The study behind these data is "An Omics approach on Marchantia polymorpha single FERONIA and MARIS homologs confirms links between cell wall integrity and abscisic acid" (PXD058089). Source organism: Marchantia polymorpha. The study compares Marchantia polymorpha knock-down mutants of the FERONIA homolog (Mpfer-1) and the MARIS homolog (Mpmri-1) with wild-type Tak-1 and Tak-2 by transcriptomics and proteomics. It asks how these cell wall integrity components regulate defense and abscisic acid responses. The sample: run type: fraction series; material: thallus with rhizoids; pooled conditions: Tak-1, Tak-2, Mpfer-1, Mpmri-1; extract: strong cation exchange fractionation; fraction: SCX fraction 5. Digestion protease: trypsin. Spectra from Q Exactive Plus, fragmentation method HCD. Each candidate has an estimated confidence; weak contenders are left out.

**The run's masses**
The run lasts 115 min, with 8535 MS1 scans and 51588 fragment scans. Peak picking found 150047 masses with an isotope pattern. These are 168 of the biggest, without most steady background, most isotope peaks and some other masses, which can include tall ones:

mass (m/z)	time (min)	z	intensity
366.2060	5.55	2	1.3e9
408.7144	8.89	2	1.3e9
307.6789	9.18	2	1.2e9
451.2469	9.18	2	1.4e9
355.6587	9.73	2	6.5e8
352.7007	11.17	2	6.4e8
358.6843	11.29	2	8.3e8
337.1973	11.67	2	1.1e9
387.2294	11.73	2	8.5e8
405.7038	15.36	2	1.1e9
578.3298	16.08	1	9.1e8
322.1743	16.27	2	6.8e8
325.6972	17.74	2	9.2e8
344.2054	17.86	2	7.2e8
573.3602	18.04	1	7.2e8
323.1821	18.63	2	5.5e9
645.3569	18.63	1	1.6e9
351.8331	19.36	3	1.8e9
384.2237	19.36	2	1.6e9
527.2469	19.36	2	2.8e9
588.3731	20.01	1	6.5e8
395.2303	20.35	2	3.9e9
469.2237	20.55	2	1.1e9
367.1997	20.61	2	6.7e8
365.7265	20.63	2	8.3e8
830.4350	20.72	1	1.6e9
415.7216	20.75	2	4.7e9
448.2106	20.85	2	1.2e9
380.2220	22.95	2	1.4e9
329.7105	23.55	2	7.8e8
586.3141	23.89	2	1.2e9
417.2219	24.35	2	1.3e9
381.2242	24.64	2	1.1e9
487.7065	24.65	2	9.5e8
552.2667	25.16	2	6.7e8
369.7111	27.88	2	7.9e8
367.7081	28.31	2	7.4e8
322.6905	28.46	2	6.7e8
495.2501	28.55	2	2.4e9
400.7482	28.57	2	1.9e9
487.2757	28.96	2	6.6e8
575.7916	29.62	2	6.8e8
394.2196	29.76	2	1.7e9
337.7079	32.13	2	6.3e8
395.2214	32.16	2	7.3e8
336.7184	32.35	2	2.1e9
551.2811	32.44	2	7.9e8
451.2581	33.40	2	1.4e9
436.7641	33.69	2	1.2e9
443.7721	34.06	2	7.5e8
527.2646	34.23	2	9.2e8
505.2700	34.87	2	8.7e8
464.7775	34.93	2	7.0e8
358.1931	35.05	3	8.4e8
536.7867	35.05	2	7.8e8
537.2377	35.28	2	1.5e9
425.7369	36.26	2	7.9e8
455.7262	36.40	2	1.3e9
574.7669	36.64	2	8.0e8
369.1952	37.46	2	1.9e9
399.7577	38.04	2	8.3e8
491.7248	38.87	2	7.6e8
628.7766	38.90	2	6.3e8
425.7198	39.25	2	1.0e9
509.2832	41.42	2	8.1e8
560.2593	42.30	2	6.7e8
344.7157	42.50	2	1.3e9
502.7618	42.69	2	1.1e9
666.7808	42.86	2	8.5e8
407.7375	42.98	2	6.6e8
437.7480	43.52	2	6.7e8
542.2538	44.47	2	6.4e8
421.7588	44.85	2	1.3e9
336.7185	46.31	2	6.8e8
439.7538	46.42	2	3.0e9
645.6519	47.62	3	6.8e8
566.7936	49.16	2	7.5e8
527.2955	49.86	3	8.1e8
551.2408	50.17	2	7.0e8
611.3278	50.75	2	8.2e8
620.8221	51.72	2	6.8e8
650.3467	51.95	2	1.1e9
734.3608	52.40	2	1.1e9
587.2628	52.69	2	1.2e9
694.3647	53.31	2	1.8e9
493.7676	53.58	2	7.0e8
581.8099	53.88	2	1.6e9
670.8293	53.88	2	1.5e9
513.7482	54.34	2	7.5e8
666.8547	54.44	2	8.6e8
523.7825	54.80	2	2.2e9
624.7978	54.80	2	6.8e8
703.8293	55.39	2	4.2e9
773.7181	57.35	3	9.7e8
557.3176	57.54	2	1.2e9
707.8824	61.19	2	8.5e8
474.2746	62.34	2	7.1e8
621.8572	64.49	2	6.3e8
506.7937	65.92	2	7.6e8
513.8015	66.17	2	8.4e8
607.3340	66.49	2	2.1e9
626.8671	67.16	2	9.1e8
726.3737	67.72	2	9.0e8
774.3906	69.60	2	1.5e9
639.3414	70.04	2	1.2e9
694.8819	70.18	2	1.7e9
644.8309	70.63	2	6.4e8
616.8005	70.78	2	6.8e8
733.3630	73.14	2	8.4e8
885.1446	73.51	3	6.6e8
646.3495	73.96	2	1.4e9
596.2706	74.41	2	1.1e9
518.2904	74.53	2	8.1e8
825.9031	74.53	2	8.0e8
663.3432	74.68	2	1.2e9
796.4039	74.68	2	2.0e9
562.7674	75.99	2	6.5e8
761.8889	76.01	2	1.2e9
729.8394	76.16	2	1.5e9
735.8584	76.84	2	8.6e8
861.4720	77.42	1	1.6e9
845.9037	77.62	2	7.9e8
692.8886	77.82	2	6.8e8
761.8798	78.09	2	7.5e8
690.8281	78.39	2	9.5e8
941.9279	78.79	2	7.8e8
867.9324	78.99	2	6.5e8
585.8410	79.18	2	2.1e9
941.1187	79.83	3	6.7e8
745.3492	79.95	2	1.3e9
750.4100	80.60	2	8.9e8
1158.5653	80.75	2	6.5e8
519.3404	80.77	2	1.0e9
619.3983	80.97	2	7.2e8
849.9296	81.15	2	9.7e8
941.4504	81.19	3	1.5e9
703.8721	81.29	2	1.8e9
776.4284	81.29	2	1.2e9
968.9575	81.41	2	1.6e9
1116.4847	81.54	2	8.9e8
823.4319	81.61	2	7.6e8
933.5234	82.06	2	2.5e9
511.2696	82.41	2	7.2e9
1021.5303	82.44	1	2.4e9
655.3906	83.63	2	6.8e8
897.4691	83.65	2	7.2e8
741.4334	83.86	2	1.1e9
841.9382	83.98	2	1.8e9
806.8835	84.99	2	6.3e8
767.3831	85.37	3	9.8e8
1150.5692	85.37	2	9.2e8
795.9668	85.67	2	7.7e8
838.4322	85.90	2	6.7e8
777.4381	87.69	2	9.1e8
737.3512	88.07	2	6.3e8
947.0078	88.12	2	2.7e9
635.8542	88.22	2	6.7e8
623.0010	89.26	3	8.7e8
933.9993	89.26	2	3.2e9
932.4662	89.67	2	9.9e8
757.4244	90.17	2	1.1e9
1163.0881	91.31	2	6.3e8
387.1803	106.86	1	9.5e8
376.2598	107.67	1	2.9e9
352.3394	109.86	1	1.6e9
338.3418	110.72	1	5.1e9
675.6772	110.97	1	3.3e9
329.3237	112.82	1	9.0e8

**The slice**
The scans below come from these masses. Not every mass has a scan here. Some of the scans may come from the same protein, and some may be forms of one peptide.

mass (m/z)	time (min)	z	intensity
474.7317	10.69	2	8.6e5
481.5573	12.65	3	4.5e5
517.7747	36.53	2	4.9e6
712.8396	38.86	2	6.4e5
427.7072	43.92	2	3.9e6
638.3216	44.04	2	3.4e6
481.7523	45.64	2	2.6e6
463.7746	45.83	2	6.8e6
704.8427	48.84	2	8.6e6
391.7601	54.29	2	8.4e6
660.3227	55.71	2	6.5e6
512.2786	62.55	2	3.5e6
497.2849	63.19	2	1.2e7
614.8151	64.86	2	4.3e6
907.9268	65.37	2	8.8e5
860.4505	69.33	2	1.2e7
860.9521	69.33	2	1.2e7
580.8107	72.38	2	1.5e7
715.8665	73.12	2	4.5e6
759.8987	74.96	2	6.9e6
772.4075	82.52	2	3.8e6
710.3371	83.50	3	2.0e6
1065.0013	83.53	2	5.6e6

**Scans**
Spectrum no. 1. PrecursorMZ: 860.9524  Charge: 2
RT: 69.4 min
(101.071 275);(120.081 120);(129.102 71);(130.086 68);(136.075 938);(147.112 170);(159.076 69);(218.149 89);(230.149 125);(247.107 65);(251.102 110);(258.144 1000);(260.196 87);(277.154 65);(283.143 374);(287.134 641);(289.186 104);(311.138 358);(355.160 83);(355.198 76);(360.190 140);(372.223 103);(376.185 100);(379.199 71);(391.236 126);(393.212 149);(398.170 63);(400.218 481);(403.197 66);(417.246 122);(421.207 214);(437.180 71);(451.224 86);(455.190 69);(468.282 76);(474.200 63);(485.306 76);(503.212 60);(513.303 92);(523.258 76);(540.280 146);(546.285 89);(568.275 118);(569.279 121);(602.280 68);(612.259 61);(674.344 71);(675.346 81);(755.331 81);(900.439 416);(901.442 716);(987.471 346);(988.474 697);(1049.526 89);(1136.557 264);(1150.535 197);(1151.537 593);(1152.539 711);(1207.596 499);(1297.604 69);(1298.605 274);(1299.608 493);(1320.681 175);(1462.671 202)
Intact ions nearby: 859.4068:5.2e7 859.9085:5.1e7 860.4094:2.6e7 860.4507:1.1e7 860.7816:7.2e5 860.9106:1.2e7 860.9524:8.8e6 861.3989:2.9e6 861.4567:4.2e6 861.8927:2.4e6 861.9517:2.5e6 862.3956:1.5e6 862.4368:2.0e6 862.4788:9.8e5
ID: TGQLIASTQDNTVMLK selected as M+1
Certainty: 99%
Other contenders: n/a
Source protein: Importin N-terminal domain-containing protein (AXG93_3678s1050, A0A176W7M5)
Annotation: 101.071 imm Q, 129.102 y1-H2O, 130.086 y1-NH3, 147.112 y1, 159.076 b2, 260.196 y2, 287.134 b3, 372.223 a4, 391.236 y3, 400.218 b4, 485.306 a5, 513.303 b5, 1049.526 y9, 1136.557 y10, 1207.596 y11, 1320.681 y12

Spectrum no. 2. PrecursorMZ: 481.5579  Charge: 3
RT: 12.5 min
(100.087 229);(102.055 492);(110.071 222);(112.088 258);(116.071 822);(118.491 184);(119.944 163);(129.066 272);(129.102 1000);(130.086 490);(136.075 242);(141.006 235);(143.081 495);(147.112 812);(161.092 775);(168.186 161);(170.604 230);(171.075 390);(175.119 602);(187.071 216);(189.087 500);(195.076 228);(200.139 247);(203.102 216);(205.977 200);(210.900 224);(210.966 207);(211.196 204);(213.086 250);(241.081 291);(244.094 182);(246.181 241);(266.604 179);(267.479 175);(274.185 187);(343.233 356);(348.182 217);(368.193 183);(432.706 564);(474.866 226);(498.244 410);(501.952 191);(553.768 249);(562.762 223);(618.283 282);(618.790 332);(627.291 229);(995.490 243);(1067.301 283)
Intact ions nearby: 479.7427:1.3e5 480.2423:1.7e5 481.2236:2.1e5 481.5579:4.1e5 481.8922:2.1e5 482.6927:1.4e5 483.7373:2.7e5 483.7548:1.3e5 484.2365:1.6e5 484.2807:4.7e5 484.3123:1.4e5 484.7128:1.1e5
ID: STEEGDQTHNPVK selected as M+1
Certainty: 99%
Other contenders: n/a
Source protein: Uncharacterized protein (AXG93_531s1040, A0A176VQQ1)
Annotation: 102.055 imm E, 110.071 imm H, 129.102 y1-H2O, 130.086 y1-NH3, 147.112 y1, 161.092 a2, 171.075 b2-H2O, 189.087 b2, 246.181 y2, 343.233 y3, 498.244 y9++, 553.768 y10-H2O++, 562.762 y10++, 618.283 y11-H2O++, 618.790 y11-H2O++ M+1, 627.291 y11++, 995.490 y9

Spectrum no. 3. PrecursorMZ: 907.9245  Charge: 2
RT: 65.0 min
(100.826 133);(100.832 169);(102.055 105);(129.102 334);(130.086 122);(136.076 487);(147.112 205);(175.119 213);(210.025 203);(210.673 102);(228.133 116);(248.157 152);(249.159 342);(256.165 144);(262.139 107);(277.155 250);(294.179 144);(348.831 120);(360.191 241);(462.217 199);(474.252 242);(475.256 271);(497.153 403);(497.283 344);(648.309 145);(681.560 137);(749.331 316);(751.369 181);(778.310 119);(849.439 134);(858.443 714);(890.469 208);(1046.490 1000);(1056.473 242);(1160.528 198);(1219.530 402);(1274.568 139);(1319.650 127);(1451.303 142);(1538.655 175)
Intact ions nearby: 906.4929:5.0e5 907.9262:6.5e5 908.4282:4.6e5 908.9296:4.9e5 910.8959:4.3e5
ID: YLTYNNPSLSEAEADK
Certainty: 98%
Other contenders: n/a
Source protein: Importin N-terminal domain-containing protein (AXG93_3678s1050, A0A176W7M5)
Annotation: 102.055 imm E, 129.102 y1-H2O, 130.086 y1-NH3, 136.076 imm Y, 147.112 y1, 249.159 a2, 262.139 y2, 277.155 b2, 360.191 b3-H2O, 462.217 y4, 749.331 y7, 1046.490 y10, 1160.528 y11, 1274.568 y12

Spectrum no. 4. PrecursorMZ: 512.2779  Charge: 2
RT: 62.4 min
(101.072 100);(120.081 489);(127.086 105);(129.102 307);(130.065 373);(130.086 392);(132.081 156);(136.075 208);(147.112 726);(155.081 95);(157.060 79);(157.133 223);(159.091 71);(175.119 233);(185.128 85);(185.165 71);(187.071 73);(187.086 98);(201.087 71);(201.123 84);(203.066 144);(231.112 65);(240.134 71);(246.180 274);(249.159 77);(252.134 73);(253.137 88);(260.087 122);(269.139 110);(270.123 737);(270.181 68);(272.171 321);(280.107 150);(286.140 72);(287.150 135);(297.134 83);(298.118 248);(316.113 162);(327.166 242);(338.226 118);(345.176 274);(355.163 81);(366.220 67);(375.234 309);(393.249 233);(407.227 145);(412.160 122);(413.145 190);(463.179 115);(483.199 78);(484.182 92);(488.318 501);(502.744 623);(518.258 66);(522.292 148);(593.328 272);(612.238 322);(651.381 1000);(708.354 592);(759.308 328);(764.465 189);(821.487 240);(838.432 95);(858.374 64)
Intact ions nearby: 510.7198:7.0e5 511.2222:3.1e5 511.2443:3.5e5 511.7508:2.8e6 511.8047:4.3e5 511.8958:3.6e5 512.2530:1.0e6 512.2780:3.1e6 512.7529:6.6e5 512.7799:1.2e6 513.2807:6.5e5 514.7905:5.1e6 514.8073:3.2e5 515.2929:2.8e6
ID: QFLVEPYK
Certainty: 75%
Other contenders: other 25%
Source protein: RNA helicase (AXG93_1440s1000, A0A176W1V5), if the peptide is right
Annotation: 101.072 a1, 120.081 imm F, 129.102 y1-H2O, 130.086 y1-NH3, 136.075 imm Y, 147.112 y1, 407.227 y3, 518.258 y4-H2O
Probable second peptide in the scan: QWDAEFVK [z=2] - 246.180 y2, 393.249 y3, 522.292 y4, 593.328 y5, 708.354 y6

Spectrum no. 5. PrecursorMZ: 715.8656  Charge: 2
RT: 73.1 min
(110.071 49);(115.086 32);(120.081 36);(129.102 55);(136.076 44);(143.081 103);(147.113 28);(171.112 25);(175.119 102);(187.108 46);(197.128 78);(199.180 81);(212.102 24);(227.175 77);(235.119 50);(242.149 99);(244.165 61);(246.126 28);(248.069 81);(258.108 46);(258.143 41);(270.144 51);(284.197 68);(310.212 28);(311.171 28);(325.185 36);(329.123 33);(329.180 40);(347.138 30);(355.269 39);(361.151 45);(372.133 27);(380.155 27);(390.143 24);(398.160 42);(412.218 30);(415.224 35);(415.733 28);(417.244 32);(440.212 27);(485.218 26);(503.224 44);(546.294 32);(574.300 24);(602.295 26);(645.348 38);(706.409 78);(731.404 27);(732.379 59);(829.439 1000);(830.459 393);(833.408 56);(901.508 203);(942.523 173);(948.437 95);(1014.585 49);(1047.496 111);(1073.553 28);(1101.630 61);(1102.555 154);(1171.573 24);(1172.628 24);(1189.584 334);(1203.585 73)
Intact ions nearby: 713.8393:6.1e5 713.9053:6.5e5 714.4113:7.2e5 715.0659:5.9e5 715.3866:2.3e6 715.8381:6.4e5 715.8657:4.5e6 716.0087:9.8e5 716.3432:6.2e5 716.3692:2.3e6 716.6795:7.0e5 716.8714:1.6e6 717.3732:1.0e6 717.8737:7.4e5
ID: AAVSC(cam)LPSVELER
Certainty: 90%
Other contenders: n/a
Source protein: Amidase domain-containing protein (AXG93_3256s1090, A0A176VIX6)
Annotation: 115.086 a2, 143.081 b2, 171.112 AV internal, 175.119 y1, 187.108 VS internal, 242.149 b3, 248.069 SC(cam) internal, 258.143 AVS internal, 311.171 b4-H2O, 329.180 b4, 347.138 VSC(cam) internal, 361.151 SC(cam)L internal, 415.224 y7++, 417.244 y3, 574.300 a6, 602.295 b6, 829.439 y7, 942.523 y8, 1102.555 y9, 1171.573 y10-H2O, 1189.584 y10
Probable second peptide in the scan: EGAASIAPSLTLSGR [z=2] - 258.108 b3, 901.508 y9, 1014.585 y10, 1101.630 y11

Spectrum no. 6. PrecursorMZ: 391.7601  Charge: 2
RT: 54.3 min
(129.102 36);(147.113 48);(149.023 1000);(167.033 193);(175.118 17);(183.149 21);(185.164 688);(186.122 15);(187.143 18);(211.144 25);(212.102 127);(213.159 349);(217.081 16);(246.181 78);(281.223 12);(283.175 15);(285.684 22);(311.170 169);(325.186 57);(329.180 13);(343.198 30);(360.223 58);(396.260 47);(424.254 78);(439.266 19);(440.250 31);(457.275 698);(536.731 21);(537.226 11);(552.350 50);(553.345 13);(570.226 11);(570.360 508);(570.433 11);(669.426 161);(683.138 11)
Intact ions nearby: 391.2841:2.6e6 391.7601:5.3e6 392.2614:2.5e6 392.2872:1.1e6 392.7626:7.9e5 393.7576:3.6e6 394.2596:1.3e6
ID: IVIPNVK
Certainty: 98%
Other contenders: n/a
Source protein: Importin N-terminal domain-containing protein (AXG93_3678s1050, A0A176W7M5)
Annotation: 129.102 y1-H2O, 147.113 y1, 183.149 IP-CO internal, 185.164 a2, 211.144 IP internal, 212.102 PN internal, 213.159 b2, 246.181 y2, 285.684 y5++, 311.170 PNV internal, 325.186 IPN internal, 343.198 y3-NH3, 360.223 y3, 424.254 VIPN internal, 439.266 y4-H2O, 440.250 y4-NH3, 457.275 y4, 570.360 y5, 669.426 y6

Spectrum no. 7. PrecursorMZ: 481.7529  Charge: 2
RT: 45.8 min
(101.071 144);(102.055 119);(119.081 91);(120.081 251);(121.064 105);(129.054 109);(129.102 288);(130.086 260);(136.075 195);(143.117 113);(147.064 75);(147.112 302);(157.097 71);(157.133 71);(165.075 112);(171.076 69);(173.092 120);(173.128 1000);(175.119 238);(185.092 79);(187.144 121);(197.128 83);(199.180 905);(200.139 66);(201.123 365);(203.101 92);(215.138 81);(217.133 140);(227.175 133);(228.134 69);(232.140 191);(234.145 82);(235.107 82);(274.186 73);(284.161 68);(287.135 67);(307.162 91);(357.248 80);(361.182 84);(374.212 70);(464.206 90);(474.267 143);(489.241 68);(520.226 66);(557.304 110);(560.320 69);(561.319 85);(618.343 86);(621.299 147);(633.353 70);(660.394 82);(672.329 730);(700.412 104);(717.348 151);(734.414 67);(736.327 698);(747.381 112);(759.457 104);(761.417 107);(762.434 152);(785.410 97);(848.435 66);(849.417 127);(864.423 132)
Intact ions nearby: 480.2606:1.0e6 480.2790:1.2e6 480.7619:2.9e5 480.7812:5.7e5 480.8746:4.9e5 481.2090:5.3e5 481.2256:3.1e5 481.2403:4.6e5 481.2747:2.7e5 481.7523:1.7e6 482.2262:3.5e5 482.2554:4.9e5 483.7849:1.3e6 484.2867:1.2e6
ID: LIDM(ox)LEGR
Certainty: 99%
Other contenders: n/a
Source protein: RNA helicase (AXG93_1440s1000, A0A176W1V5)
Annotation: 102.055 imm E, 175.119 y1, 199.180 a2, 227.175 b2, 232.140 y2, 361.182 y3, 474.267 y4, 489.241 b4, 557.304 y5-CH4SO, 621.299 y5, 672.329 y6-CH4SO, 736.327 y6, 785.410 y7-CH4SO, 849.417 y7

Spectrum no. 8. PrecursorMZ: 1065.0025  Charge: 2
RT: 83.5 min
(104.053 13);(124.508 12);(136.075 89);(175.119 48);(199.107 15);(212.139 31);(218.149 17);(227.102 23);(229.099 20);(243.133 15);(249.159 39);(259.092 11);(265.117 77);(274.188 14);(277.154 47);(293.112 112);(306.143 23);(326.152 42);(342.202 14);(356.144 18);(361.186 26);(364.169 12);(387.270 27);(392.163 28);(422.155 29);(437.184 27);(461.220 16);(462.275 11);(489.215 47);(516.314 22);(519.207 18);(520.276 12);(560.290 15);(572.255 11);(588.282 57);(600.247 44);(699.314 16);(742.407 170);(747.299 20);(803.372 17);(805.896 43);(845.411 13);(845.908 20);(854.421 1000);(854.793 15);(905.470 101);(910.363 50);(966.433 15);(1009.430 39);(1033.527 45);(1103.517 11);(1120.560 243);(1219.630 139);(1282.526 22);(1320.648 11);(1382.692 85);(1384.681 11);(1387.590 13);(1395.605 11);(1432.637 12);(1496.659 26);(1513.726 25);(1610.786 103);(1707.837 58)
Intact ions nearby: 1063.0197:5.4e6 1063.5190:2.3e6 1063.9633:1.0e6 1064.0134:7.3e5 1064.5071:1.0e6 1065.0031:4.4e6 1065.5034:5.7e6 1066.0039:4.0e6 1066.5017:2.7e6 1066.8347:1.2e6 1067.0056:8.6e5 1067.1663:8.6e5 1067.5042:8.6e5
ID: YEEPPMYVSQYPEELVR
Certainty: 99%
Other contenders: n/a
Source protein: Amidase domain-containing protein (AXG93_3256s1090, A0A176VIX6)
Annotation: 104.053 imm M, 136.075 imm Y, 175.119 y1, 199.107 EP-CO internal, 227.102 EP internal, 229.099 PM internal, 243.133 EL internal, 259.092 EE internal, 265.117 a2, 274.188 y2, 293.112 b2, 326.152 PPM internal, 342.202 ELV internal, 356.144 EEP internal, 387.270 y3, 392.163 PMY internal, 422.155 b3, 489.215 PPMY internal, 516.314 y4, 519.207 b4, 588.282 PPMYV internal, 742.407 y6, 747.299 b6, 805.896 y13++, 845.411 y14-H2O++, 845.908 y14-NH3++, 854.421 y14++, 905.470 y7, 910.363 b7, 1009.430 b8, 1033.527 y8, 1120.560 y9, 1219.630 y10, 1382.692 y11, 1387.590 b11, 1513.726 y12, 1610.786 y13, 1707.837 y14

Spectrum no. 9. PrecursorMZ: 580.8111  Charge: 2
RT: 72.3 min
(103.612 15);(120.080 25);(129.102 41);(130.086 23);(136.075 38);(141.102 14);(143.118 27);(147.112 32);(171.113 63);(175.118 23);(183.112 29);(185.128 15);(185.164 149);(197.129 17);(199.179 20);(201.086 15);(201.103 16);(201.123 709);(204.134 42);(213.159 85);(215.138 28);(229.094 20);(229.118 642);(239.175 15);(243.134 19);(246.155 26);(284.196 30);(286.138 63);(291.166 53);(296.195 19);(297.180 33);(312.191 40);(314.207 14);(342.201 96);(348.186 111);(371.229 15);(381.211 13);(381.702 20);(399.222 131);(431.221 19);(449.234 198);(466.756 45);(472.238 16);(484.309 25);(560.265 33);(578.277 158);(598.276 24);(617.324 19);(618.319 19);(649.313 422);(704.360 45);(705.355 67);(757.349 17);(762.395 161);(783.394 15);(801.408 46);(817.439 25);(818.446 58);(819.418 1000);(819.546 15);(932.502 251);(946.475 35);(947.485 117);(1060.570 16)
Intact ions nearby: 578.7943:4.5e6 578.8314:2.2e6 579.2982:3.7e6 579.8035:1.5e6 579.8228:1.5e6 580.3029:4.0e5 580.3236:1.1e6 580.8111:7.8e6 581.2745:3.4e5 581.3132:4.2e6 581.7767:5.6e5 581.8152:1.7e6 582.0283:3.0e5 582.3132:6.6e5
ID: DLIGLAETGSGK
Certainty: 99%
Other contenders: n/a
Source protein: RNA helicase (AXG93_1440s1000, A0A176W1V5)
Annotation: 129.102 y1-H2O, 130.086 y1-NH3, 143.118 IG-CO internal, 147.112 y1, 171.113 IG internal, 185.128 LA internal, 201.086 AE internal, 201.123 a2, 204.134 y2, 229.118 b2, 284.196 LIG internal, 291.166 y3, 314.207 a3, 342.201 b3, 348.186 y4, 371.229 a4, 381.211 b4-H2O, 381.702 y8++, 399.222 b4, 431.221 y5-H2O, 449.234 y5, 466.756 y10++, 560.265 y6-H2O, 578.277 y6, 649.313 y7, 762.395 y8, 801.408 y9-H2O, 819.418 y9, 932.502 y10

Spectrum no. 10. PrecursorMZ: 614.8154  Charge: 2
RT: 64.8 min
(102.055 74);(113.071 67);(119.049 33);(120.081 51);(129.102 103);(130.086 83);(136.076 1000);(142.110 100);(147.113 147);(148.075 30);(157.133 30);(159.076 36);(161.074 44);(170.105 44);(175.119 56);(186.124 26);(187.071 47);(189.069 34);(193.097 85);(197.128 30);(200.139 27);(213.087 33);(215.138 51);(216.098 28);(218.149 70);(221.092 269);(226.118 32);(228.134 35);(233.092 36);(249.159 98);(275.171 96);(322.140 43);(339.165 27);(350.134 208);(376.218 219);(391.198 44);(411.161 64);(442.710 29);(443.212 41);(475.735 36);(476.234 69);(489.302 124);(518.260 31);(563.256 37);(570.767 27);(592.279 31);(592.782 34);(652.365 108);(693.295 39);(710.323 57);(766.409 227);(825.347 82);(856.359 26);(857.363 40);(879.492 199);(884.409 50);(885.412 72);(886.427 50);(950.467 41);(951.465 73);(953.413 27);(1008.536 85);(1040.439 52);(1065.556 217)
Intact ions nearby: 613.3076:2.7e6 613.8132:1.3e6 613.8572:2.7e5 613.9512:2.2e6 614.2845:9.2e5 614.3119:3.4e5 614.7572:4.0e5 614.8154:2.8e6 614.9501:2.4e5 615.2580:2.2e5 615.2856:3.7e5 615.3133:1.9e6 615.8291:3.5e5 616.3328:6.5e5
ID: YGELNYITGAK
Certainty: 99%
Other contenders: n/a
Source protein: Amidase domain-containing protein (AXG93_3256s1090, A0A176VIX6)
Annotation: 102.055 imm E, 129.102 y1-H2O, 130.086 y1-NH3, 136.076 imm Y, 147.113 y1, 159.076 TG internal, 187.071 GE internal, 193.097 a2, 197.128 IT-H2O internal, 200.139 y2-H2O, 215.138 IT internal, 218.149 y2, 221.092 b2, 228.134 LN internal, 275.171 y3, 322.140 a3, 350.134 b3, 376.218 y4, 391.198 LNY internal, 489.302 y5, 652.365 y6, 766.409 y7, 879.492 y8, 1008.536 y9, 1065.556 y10
Probable second peptide in the scan: DSHAPGAGYVPQSDFYK [z=3] - 411.161 b4, 693.295 b8, 856.359 b9, 884.409 y7

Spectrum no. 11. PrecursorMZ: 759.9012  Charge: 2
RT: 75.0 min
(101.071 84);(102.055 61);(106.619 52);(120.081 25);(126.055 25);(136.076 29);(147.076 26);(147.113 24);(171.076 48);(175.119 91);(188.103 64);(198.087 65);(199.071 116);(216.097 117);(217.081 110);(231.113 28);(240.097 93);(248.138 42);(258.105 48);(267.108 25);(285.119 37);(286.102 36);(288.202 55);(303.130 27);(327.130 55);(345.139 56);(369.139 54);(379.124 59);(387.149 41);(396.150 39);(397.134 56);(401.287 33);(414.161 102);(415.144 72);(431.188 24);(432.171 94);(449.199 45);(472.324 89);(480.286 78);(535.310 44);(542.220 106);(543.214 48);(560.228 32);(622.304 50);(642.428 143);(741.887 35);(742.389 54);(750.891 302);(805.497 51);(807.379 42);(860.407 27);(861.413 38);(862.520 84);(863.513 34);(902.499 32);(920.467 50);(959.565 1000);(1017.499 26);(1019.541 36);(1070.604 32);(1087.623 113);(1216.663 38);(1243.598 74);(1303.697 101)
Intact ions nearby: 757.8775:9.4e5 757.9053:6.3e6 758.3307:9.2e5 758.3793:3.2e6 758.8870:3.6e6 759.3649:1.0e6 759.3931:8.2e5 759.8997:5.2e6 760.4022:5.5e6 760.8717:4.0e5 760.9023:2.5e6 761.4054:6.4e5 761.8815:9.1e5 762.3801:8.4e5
ID: QSSEQPGYGIAILR
Certainty: 99%
Other contenders: n/a
Source protein: Importin N-terminal domain-containing protein (AXG93_3678s1050, A0A176W7M5)
Annotation: 101.071 a1, 102.055 imm E, 136.076 imm Y, 175.119 y1, 188.103 a2, 198.087 b2-H2O, 199.071 b2-NH3, 216.097 b2, 217.081 SE internal, 285.119 b3-H2O, 286.102 b3-NH3, 288.202 y2, 303.130 b3, 327.130 SEQ-H2O internal, 345.139 SEQ internal, 401.287 y3, 414.161 b4-H2O, 415.144 b4-NH3, 432.171 b4, 472.324 y4, 480.286 y9++, 542.220 b5-H2O, 560.228 b5, 642.428 y6, 750.891 prec-H2O++, 805.497 y7, 862.520 y8, 959.565 y9, 1070.604 y10-NH3, 1087.623 y10, 1216.663 y11, 1303.697 y12

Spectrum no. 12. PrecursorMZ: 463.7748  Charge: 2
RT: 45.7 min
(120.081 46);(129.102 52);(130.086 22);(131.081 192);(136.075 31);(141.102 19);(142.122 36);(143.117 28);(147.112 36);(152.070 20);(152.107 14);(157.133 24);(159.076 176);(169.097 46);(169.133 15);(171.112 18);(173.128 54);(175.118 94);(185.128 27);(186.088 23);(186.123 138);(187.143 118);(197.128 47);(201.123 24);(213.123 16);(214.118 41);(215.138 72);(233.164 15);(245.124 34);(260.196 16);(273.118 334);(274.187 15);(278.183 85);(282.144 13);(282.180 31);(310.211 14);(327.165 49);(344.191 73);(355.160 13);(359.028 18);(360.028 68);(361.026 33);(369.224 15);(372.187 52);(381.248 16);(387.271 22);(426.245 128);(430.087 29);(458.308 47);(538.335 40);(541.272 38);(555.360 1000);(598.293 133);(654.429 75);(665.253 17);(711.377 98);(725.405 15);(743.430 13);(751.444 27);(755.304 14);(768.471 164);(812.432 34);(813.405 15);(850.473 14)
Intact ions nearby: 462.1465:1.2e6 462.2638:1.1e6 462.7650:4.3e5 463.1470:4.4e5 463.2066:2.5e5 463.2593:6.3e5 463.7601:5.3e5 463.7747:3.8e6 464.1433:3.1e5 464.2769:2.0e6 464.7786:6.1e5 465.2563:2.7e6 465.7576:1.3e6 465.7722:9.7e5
ID: SANVPALVR
Certainty: 99%
Other contenders: n/a
Source protein: Importin N-terminal domain-containing protein (AXG93_3678s1050, A0A176W7M5)
Annotation: 131.081 a2, 141.102 PA-CO internal, 157.133 AL-CO internal, 159.076 b2, 169.097 PA internal, 169.133 VP-CO internal, 175.118 y1, 185.128 AL internal, 186.088 AN internal, 186.123 NV-CO internal, 197.128 VP internal, 214.118 NV internal, 245.124 a3, 273.118 b3, 274.187 y2, 278.183 y5++, 282.180 PAL internal, 344.191 a4, 355.160 b4-NH3, 372.187 b4, 381.248 VPAL internal, 387.271 y3, 458.308 y4, 538.335 y5-NH3, 555.360 y5, 654.429 y6, 751.444 y7-NH3, 768.471 y7

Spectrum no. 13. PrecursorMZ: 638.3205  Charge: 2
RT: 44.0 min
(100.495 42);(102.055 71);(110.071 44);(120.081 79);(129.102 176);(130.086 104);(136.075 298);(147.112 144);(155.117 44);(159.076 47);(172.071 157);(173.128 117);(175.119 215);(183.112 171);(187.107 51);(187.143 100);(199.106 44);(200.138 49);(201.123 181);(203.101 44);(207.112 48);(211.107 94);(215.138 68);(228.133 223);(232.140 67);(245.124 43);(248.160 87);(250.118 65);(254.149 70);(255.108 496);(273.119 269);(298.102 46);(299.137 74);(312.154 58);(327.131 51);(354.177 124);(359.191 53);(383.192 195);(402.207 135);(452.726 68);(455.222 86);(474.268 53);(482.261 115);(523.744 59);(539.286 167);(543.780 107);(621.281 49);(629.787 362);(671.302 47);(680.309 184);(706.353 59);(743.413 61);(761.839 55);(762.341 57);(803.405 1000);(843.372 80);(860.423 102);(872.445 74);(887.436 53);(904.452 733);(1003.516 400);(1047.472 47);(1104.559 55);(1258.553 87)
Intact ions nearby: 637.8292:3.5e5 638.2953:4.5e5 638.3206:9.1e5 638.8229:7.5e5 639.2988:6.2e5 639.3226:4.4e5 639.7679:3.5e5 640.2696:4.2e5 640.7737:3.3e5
ID: NGTVTPTMVAER
Certainty: 99%
Other contenders: n/a
Source protein: Amidase domain-containing protein (AXG93_3256s1090, A0A176VIX6)
Annotation: 102.055 imm E, 159.076 GT internal, 172.071 b2, 173.128 TV-CO internal, 175.119 y1, 183.112 TV-H2O internal, 199.106 TP internal, 201.123 TV internal, 245.124 a3, 255.108 b3-H2O, 273.119 b3, 354.177 b4-H2O, 359.191 GTVT internal, 402.207 y7++, 452.726 y8++, 455.222 b5-H2O, 474.268 y4, 543.780 y10-H2O++, 706.353 y6, 803.405 y7, 887.436 y8-NH3, 904.452 y8, 1003.516 y9, 1104.559 y10

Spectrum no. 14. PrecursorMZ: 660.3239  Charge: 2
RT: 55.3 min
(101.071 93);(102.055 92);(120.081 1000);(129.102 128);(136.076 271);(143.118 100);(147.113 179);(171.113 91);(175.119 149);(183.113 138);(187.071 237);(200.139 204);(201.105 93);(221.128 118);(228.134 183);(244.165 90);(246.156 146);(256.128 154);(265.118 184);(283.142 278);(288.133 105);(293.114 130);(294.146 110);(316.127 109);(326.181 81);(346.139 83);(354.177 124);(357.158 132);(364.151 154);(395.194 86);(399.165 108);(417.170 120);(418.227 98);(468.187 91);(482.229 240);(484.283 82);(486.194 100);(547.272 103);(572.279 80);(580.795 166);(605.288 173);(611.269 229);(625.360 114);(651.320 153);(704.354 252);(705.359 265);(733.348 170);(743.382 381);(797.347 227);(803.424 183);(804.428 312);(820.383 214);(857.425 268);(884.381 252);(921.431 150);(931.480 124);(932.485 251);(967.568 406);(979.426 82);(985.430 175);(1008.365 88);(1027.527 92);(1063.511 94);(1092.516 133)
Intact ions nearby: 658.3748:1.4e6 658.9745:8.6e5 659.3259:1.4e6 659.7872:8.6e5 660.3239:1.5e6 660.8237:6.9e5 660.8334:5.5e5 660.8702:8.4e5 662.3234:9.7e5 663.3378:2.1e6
ID: EYAVNPAQNWK
Certainty: 99%
Other contenders: n/a
Source protein: Importin N-terminal domain-containing protein (AXG93_3678s1050, A0A176W7M5)
Annotation: 101.071 imm Q, 102.055 a1, 129.102 y1-H2O, 136.076 imm Y, 147.113 y1, 265.118 a2, 293.114 b2, 346.139 b3-H2O, 364.151 b3, 651.320 prec-H2O++, 743.382 y6, 857.425 y7, 1027.527 y9
Probable second peptide in the scan: EGFTSWESTM(ox)K [z=2] - 187.071 b2, 294.146 y2, 395.194 y3, 482.229 y4, 611.269 y5, 797.347 y6, 884.381 y7, 985.430 y8

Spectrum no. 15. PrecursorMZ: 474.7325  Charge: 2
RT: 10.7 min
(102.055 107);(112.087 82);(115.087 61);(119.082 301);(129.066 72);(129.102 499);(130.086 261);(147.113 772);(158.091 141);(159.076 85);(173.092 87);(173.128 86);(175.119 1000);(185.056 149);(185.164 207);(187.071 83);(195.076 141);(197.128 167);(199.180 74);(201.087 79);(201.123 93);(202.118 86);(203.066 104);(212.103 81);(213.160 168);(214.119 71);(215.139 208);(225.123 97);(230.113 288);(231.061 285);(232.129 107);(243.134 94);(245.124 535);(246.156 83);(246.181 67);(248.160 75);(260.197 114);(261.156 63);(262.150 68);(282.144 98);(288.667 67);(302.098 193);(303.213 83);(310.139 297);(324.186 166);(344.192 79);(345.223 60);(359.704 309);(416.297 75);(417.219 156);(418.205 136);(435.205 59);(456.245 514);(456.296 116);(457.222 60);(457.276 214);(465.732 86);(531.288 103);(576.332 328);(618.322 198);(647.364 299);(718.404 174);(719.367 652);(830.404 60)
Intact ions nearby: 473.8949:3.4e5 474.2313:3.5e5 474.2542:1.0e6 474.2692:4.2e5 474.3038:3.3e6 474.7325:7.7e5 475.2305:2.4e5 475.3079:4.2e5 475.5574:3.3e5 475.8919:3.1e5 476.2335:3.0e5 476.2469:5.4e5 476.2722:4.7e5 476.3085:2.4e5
ID: DDAAC(cam)IKR
Certainty: 99%
Other contenders: n/a
Source protein: Amidase domain-containing protein (AXG93_3256s1090, A0A176VIX6)
Annotation: 112.087 imm R-NH3, 158.091 y1-NH3, 175.119 y1, 203.066 a2, 231.061 b2, 288.667 y4++, 302.098 b3, 303.213 y2, 324.186 y5++, 359.704 y6++, 416.297 y3, 417.219 y7++, 576.332 y4, 647.364 y5, 718.404 y6

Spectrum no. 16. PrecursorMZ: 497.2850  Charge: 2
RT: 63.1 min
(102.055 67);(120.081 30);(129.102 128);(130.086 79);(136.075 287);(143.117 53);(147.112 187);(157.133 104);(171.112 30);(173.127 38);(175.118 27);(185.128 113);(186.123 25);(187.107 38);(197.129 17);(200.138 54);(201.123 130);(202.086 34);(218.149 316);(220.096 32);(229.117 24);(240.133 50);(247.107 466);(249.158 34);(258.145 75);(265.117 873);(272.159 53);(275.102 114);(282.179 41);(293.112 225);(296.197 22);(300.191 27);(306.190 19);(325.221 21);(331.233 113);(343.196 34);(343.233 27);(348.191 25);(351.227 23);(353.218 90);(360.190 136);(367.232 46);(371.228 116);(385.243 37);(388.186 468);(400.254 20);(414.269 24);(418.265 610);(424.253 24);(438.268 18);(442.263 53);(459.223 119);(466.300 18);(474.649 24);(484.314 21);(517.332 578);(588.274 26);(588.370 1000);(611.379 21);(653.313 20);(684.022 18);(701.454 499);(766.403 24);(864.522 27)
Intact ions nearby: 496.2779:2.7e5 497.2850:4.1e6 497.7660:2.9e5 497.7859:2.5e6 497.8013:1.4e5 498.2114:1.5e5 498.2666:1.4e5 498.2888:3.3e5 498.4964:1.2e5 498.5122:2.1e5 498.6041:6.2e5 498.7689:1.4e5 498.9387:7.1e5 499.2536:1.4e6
ID: EYLAVSLAK
Certainty: 99%
Other contenders: n/a
Source protein: Importin N-terminal domain-containing protein (AXG93_3678s1050, A0A176W7M5)
Annotation: 102.055 a1, 129.102 y1-H2O, 130.086 y1-NH3, 136.075 imm Y, 143.117 AV-CO internal, 147.112 y1, 157.133 LA-CO internal, 171.112 AV internal, 185.128 LA internal, 187.107 VS internal, 200.138 y2-H2O, 201.123 y2-NH3, 218.149 y2, 240.133 AVS-H2O internal, 258.145 AVS internal, 265.117 a2, 272.159 SLA internal, 275.102 b2-H2O, 282.179 VSL-H2O internal, 293.112 b2, 300.191 VSL internal, 331.233 y3, 348.191 YLA internal, 351.227 y7++, 371.228 LAVS internal, 388.186 b3-H2O, 400.254 y4-H2O, 418.265 y4, 424.253 y8-NH3++, 459.223 b4-H2O, 517.332 y5, 588.370 y6, 701.454 y7, 864.522 y8

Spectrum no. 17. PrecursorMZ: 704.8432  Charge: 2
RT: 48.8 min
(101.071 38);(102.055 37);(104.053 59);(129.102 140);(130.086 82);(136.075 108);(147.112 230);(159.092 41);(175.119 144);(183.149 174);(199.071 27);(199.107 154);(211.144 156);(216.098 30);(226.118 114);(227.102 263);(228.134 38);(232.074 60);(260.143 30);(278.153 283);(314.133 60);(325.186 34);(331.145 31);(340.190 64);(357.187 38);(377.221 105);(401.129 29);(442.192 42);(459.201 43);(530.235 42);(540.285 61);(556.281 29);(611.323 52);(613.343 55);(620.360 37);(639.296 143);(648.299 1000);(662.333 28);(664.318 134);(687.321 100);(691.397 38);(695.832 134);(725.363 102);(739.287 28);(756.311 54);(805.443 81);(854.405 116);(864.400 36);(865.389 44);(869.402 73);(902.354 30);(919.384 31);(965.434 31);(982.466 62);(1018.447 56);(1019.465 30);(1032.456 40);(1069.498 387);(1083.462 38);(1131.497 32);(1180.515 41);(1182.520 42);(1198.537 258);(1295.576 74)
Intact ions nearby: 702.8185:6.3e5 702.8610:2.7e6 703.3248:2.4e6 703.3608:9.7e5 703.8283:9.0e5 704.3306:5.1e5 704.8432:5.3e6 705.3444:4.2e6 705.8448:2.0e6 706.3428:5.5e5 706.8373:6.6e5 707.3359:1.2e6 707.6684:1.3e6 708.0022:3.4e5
ID: LPESQENAYVMK
Certainty: 99%
Other contenders: n/a
Source protein: Importin N-terminal domain-containing protein (AXG93_3678s1050, A0A176W7M5)
Annotation: 101.071 imm Q, 102.055 imm E, 104.053 imm M, 129.102 y1-H2O, 130.086 y1-NH3, 136.075 imm Y, 147.112 y1, 183.149 a2, 199.107 PE-CO internal, 211.144 b2, 216.098 SQ internal, 227.102 PE internal, 260.143 y2-H2O, 278.153 y2, 314.133 PES internal, 340.190 b3, 377.221 y3, 442.192 PESQ internal, 540.285 y4, 611.323 y5, 639.296 y11-H2O++, 648.299 y11++, 695.832 prec-H2O++, 725.363 y6, 854.405 y7, 869.402 b8, 965.434 y8-NH3, 982.466 y8, 1032.456 b9, 1069.498 y9, 1198.537 y10

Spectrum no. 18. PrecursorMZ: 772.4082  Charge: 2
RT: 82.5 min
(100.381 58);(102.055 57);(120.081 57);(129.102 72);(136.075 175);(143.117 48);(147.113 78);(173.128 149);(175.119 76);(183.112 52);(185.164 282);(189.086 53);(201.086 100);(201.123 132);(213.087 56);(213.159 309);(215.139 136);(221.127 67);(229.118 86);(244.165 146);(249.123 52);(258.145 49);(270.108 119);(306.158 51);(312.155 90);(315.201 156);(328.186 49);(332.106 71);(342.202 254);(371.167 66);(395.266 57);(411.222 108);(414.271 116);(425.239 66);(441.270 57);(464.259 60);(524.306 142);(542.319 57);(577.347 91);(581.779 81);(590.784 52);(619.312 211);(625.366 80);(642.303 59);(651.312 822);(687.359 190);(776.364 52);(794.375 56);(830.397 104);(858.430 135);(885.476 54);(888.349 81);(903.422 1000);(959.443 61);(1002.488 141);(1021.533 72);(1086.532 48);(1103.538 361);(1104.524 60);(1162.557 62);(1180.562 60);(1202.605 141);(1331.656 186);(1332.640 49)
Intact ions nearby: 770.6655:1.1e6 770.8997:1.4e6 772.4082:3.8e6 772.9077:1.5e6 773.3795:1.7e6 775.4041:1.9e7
ID: IVEVTVPEIEEMR
Certainty: 99%
Other contenders: n/a
Source protein: Amidase domain-containing protein (AXG93_3256s1090, A0A176VIX6)
Annotation: 102.055 imm E, 175.119 y1, 185.164 a2, 213.159 b2, 306.158 y2, 328.186 VEV internal, 342.202 b3, 441.270 b4, 524.306 b5-H2O, 542.319 b5, 903.422 y7, 1002.488 y8, 1103.538 y9, 1202.605 y10, 1331.656 y11

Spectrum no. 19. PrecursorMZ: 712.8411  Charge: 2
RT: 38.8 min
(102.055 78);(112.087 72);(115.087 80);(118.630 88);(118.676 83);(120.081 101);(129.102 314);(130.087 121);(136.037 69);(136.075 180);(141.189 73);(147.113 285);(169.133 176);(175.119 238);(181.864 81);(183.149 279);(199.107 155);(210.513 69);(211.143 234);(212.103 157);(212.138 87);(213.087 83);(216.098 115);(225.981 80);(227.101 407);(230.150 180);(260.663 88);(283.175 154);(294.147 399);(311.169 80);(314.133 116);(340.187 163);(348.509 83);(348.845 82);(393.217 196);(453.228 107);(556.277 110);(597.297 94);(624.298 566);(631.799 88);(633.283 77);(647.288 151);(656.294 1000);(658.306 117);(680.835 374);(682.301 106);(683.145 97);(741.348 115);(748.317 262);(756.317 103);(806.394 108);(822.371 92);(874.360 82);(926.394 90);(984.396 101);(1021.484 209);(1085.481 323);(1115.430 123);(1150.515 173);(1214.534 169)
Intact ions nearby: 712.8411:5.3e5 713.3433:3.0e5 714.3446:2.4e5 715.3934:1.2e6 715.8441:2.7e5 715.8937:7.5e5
Compared with scan 17, the neutral mass is about 16.00 Da heavier. Shared peaks include that scan's b2, b3 and y1. Moved by the same mass: scan 17's y2 to 294.147, y3 to 393.217, y4 to 556.277, y6 to 741.348, y9 to 1085.481.
ID: LPESQENAYVM(ox)K
Certainty: 99%
Other contenders: n/a
Source protein: Importin N-terminal domain-containing protein (AXG93_3678s1050, A0A176W7M5)
Annotation: 102.055 imm E, 129.102 y1-H2O, 130.087 y1-NH3, 136.075 imm Y, 147.113 y1, 183.149 a2, 211.143 b2, 230.150 y2-CH4SO, 294.147 y2, 314.133 PES internal, 340.187 b3, 393.217 y3, 556.277 y4, 624.298 y11-CH4SO++, 647.288 y11-H2O++, 656.294 y11++, 680.835 prec-CH4SO++, 741.348 y6, 1085.481 y9, 1214.534 y10

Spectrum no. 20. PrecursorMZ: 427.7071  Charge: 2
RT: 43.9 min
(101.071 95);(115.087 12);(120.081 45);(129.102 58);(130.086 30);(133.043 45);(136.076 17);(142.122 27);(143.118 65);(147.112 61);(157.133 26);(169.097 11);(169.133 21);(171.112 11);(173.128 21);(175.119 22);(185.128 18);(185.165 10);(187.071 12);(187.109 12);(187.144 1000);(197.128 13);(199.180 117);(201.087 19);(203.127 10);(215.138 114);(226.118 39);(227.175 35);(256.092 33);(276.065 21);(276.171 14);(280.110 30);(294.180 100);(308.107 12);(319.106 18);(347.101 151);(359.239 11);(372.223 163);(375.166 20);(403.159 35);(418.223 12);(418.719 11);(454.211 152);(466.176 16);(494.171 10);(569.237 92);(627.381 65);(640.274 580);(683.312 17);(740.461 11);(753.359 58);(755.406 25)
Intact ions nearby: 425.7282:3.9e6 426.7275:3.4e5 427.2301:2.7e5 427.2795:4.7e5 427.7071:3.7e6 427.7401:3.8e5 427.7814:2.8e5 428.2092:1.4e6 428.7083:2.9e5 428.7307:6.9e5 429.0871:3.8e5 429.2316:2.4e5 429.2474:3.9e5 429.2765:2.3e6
ID: TLADC(cam)FK
Certainty: 99%
Other contenders: n/a
Source protein: Importin N-terminal domain-containing protein (AXG93_3678s1050, A0A176W7M5)
Annotation: 120.081 imm F, 129.102 y1-H2O, 130.086 y1-NH3, 133.043 imm C(cam), 147.112 y1, 157.133 LA-CO internal, 185.128 LA internal, 187.071 AD internal, 187.144 a2, 197.128 b2-H2O, 215.138 b2, 276.065 DC(cam) internal, 276.171 y2-H2O, 280.110 C(cam)F-CO internal, 294.180 y2, 308.107 C(cam)F internal, 347.101 ADC(cam) internal, 454.211 y3, 494.171 ADC(cam)F internal, 569.237 y4, 640.274 y5, 753.359 y6

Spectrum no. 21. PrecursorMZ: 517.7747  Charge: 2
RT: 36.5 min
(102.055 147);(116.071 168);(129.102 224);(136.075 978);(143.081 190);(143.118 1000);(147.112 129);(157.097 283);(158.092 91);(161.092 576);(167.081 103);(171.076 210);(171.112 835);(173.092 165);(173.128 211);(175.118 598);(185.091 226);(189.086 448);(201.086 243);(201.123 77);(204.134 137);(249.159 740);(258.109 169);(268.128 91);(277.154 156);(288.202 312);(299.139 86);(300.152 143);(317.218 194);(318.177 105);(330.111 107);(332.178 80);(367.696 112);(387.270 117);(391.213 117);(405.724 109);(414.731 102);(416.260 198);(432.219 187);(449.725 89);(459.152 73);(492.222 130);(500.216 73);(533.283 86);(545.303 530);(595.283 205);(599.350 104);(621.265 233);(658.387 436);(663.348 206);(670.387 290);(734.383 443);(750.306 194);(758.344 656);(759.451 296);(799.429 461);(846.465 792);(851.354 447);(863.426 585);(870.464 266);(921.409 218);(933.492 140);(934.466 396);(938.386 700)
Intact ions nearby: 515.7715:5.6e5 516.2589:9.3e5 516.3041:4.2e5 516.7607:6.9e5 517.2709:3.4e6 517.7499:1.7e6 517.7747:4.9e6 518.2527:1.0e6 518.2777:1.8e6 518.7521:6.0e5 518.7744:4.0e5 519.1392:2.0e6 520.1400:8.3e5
ID: TSSTLEQLR
Certainty: 90%
Other contenders: n/a
Source protein: Uncharacterized protein (Mp_7g16010, A0AAF6C062)
Annotation: 102.055 imm E, 158.092 y1-NH3, 161.092 a2, 171.076 b2-H2O, 175.118 y1, 189.086 b2, 258.109 b3-H2O, 288.202 y2, 414.731 y7-H2O++, 416.260 y3, 545.303 y4, 658.387 y5, 846.465 y7, 933.492 y8
Probable second peptide in the scan: VAEAM(ox)EVLR [z=2] - 171.112 b2, 300.152 b3, 387.270 y3, 663.348 y5, 734.383 y6, 863.426 y7, 934.466 y8

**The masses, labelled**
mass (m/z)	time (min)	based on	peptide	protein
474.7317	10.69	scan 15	DDAAC(cam)IKR	Amidase domain-containing protein (A0A176VIX6)
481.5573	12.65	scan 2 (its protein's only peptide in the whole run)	STEEGDQTHNPVK selected as M+1	Uncharacterized protein (A0A176VQQ1) (rests on one peptide)
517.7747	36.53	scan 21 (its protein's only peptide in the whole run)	TSSTLEQLR	Uncharacterized protein (A0AAF6C062) (rests on one peptide)
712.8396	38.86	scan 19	LPESQENAYVM(ox)K	Importin N-terminal domain-containing protein (A0A176W7M5)
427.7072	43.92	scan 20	TLADC(cam)FK	Importin N-terminal domain-containing protein (A0A176W7M5)
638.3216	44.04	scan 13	NGTVTPTMVAER	Amidase domain-containing protein (A0A176VIX6)
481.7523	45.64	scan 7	LIDM(ox)LEGR	RNA helicase (A0A176W1V5)
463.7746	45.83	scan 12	SANVPALVR	Importin N-terminal domain-containing protein (A0A176W7M5)
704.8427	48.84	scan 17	LPESQENAYVMK	Importin N-terminal domain-containing protein (A0A176W7M5)
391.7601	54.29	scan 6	IVIPNVK	Importin N-terminal domain-containing protein (A0A176W7M5)
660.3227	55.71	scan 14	EYAVNPAQNWK	Importin N-terminal domain-containing protein (A0A176W7M5)
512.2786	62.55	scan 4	QFLVEPYK (uncertain)	RNA helicase (A0A176W1V5), if the peptide is right
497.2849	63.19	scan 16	EYLAVSLAK	Importin N-terminal domain-containing protein (A0A176W7M5)
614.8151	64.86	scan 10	YGELNYITGAK	Amidase domain-containing protein (A0A176VIX6)
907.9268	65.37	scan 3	YLTYNNPSLSEAEADK	Importin N-terminal domain-containing protein (A0A176W7M5)
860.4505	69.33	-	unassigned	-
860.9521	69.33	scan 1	TGQLIASTQDNTVMLK selected as M+1	Importin N-terminal domain-containing protein (A0A176W7M5)
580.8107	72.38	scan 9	DLIGLAETGSGK	RNA helicase (A0A176W1V5)
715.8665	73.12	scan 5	AAVSC(cam)LPSVELER	Amidase domain-containing protein (A0A176VIX6)
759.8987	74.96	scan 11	QSSEQPGYGIAILR	Importin N-terminal domain-containing protein (A0A176W7M5)
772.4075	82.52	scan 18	IVEVTVPEIEEMR	Amidase domain-containing protein (A0A176VIX6)
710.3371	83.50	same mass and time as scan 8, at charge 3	YEEPPMYVSQYPEELVR	Amidase domain-containing protein (A0A176VIX6)
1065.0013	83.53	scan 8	YEEPPMYVSQYPEELVR	Amidase domain-containing protein (A0A176VIX6)

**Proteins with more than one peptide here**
- Scans 1, 3, 6, 11, 12, 14, 16, 17, 19 and 20: 9 peptides of Importin N-terminal domain-containing protein (AXG93_3678s1050, A0A176W7M5). These scans cover residues 10-16, 35-48, 196-211, 250-265, 351-357, 419-429, 560-571, 693-701 and 918-926 of its 1020 residues.
- Scans 5, 8, 10, 13, 15 and 18: 6 peptides of Amidase domain-containing protein (AXG93_3256s1090, A0A176VIX6). These scans cover residues 264-280, 303-315, 333-344, 423-430, 621-633 and 722-732 of its 802 residues.
- Scans 7 and 9: 2 peptides of RNA helicase (AXG93_1440s1000, A0A176W1V5). These scans cover residues 260-271 and 355-362 of its 701 residues. Scan 4 may belong here too.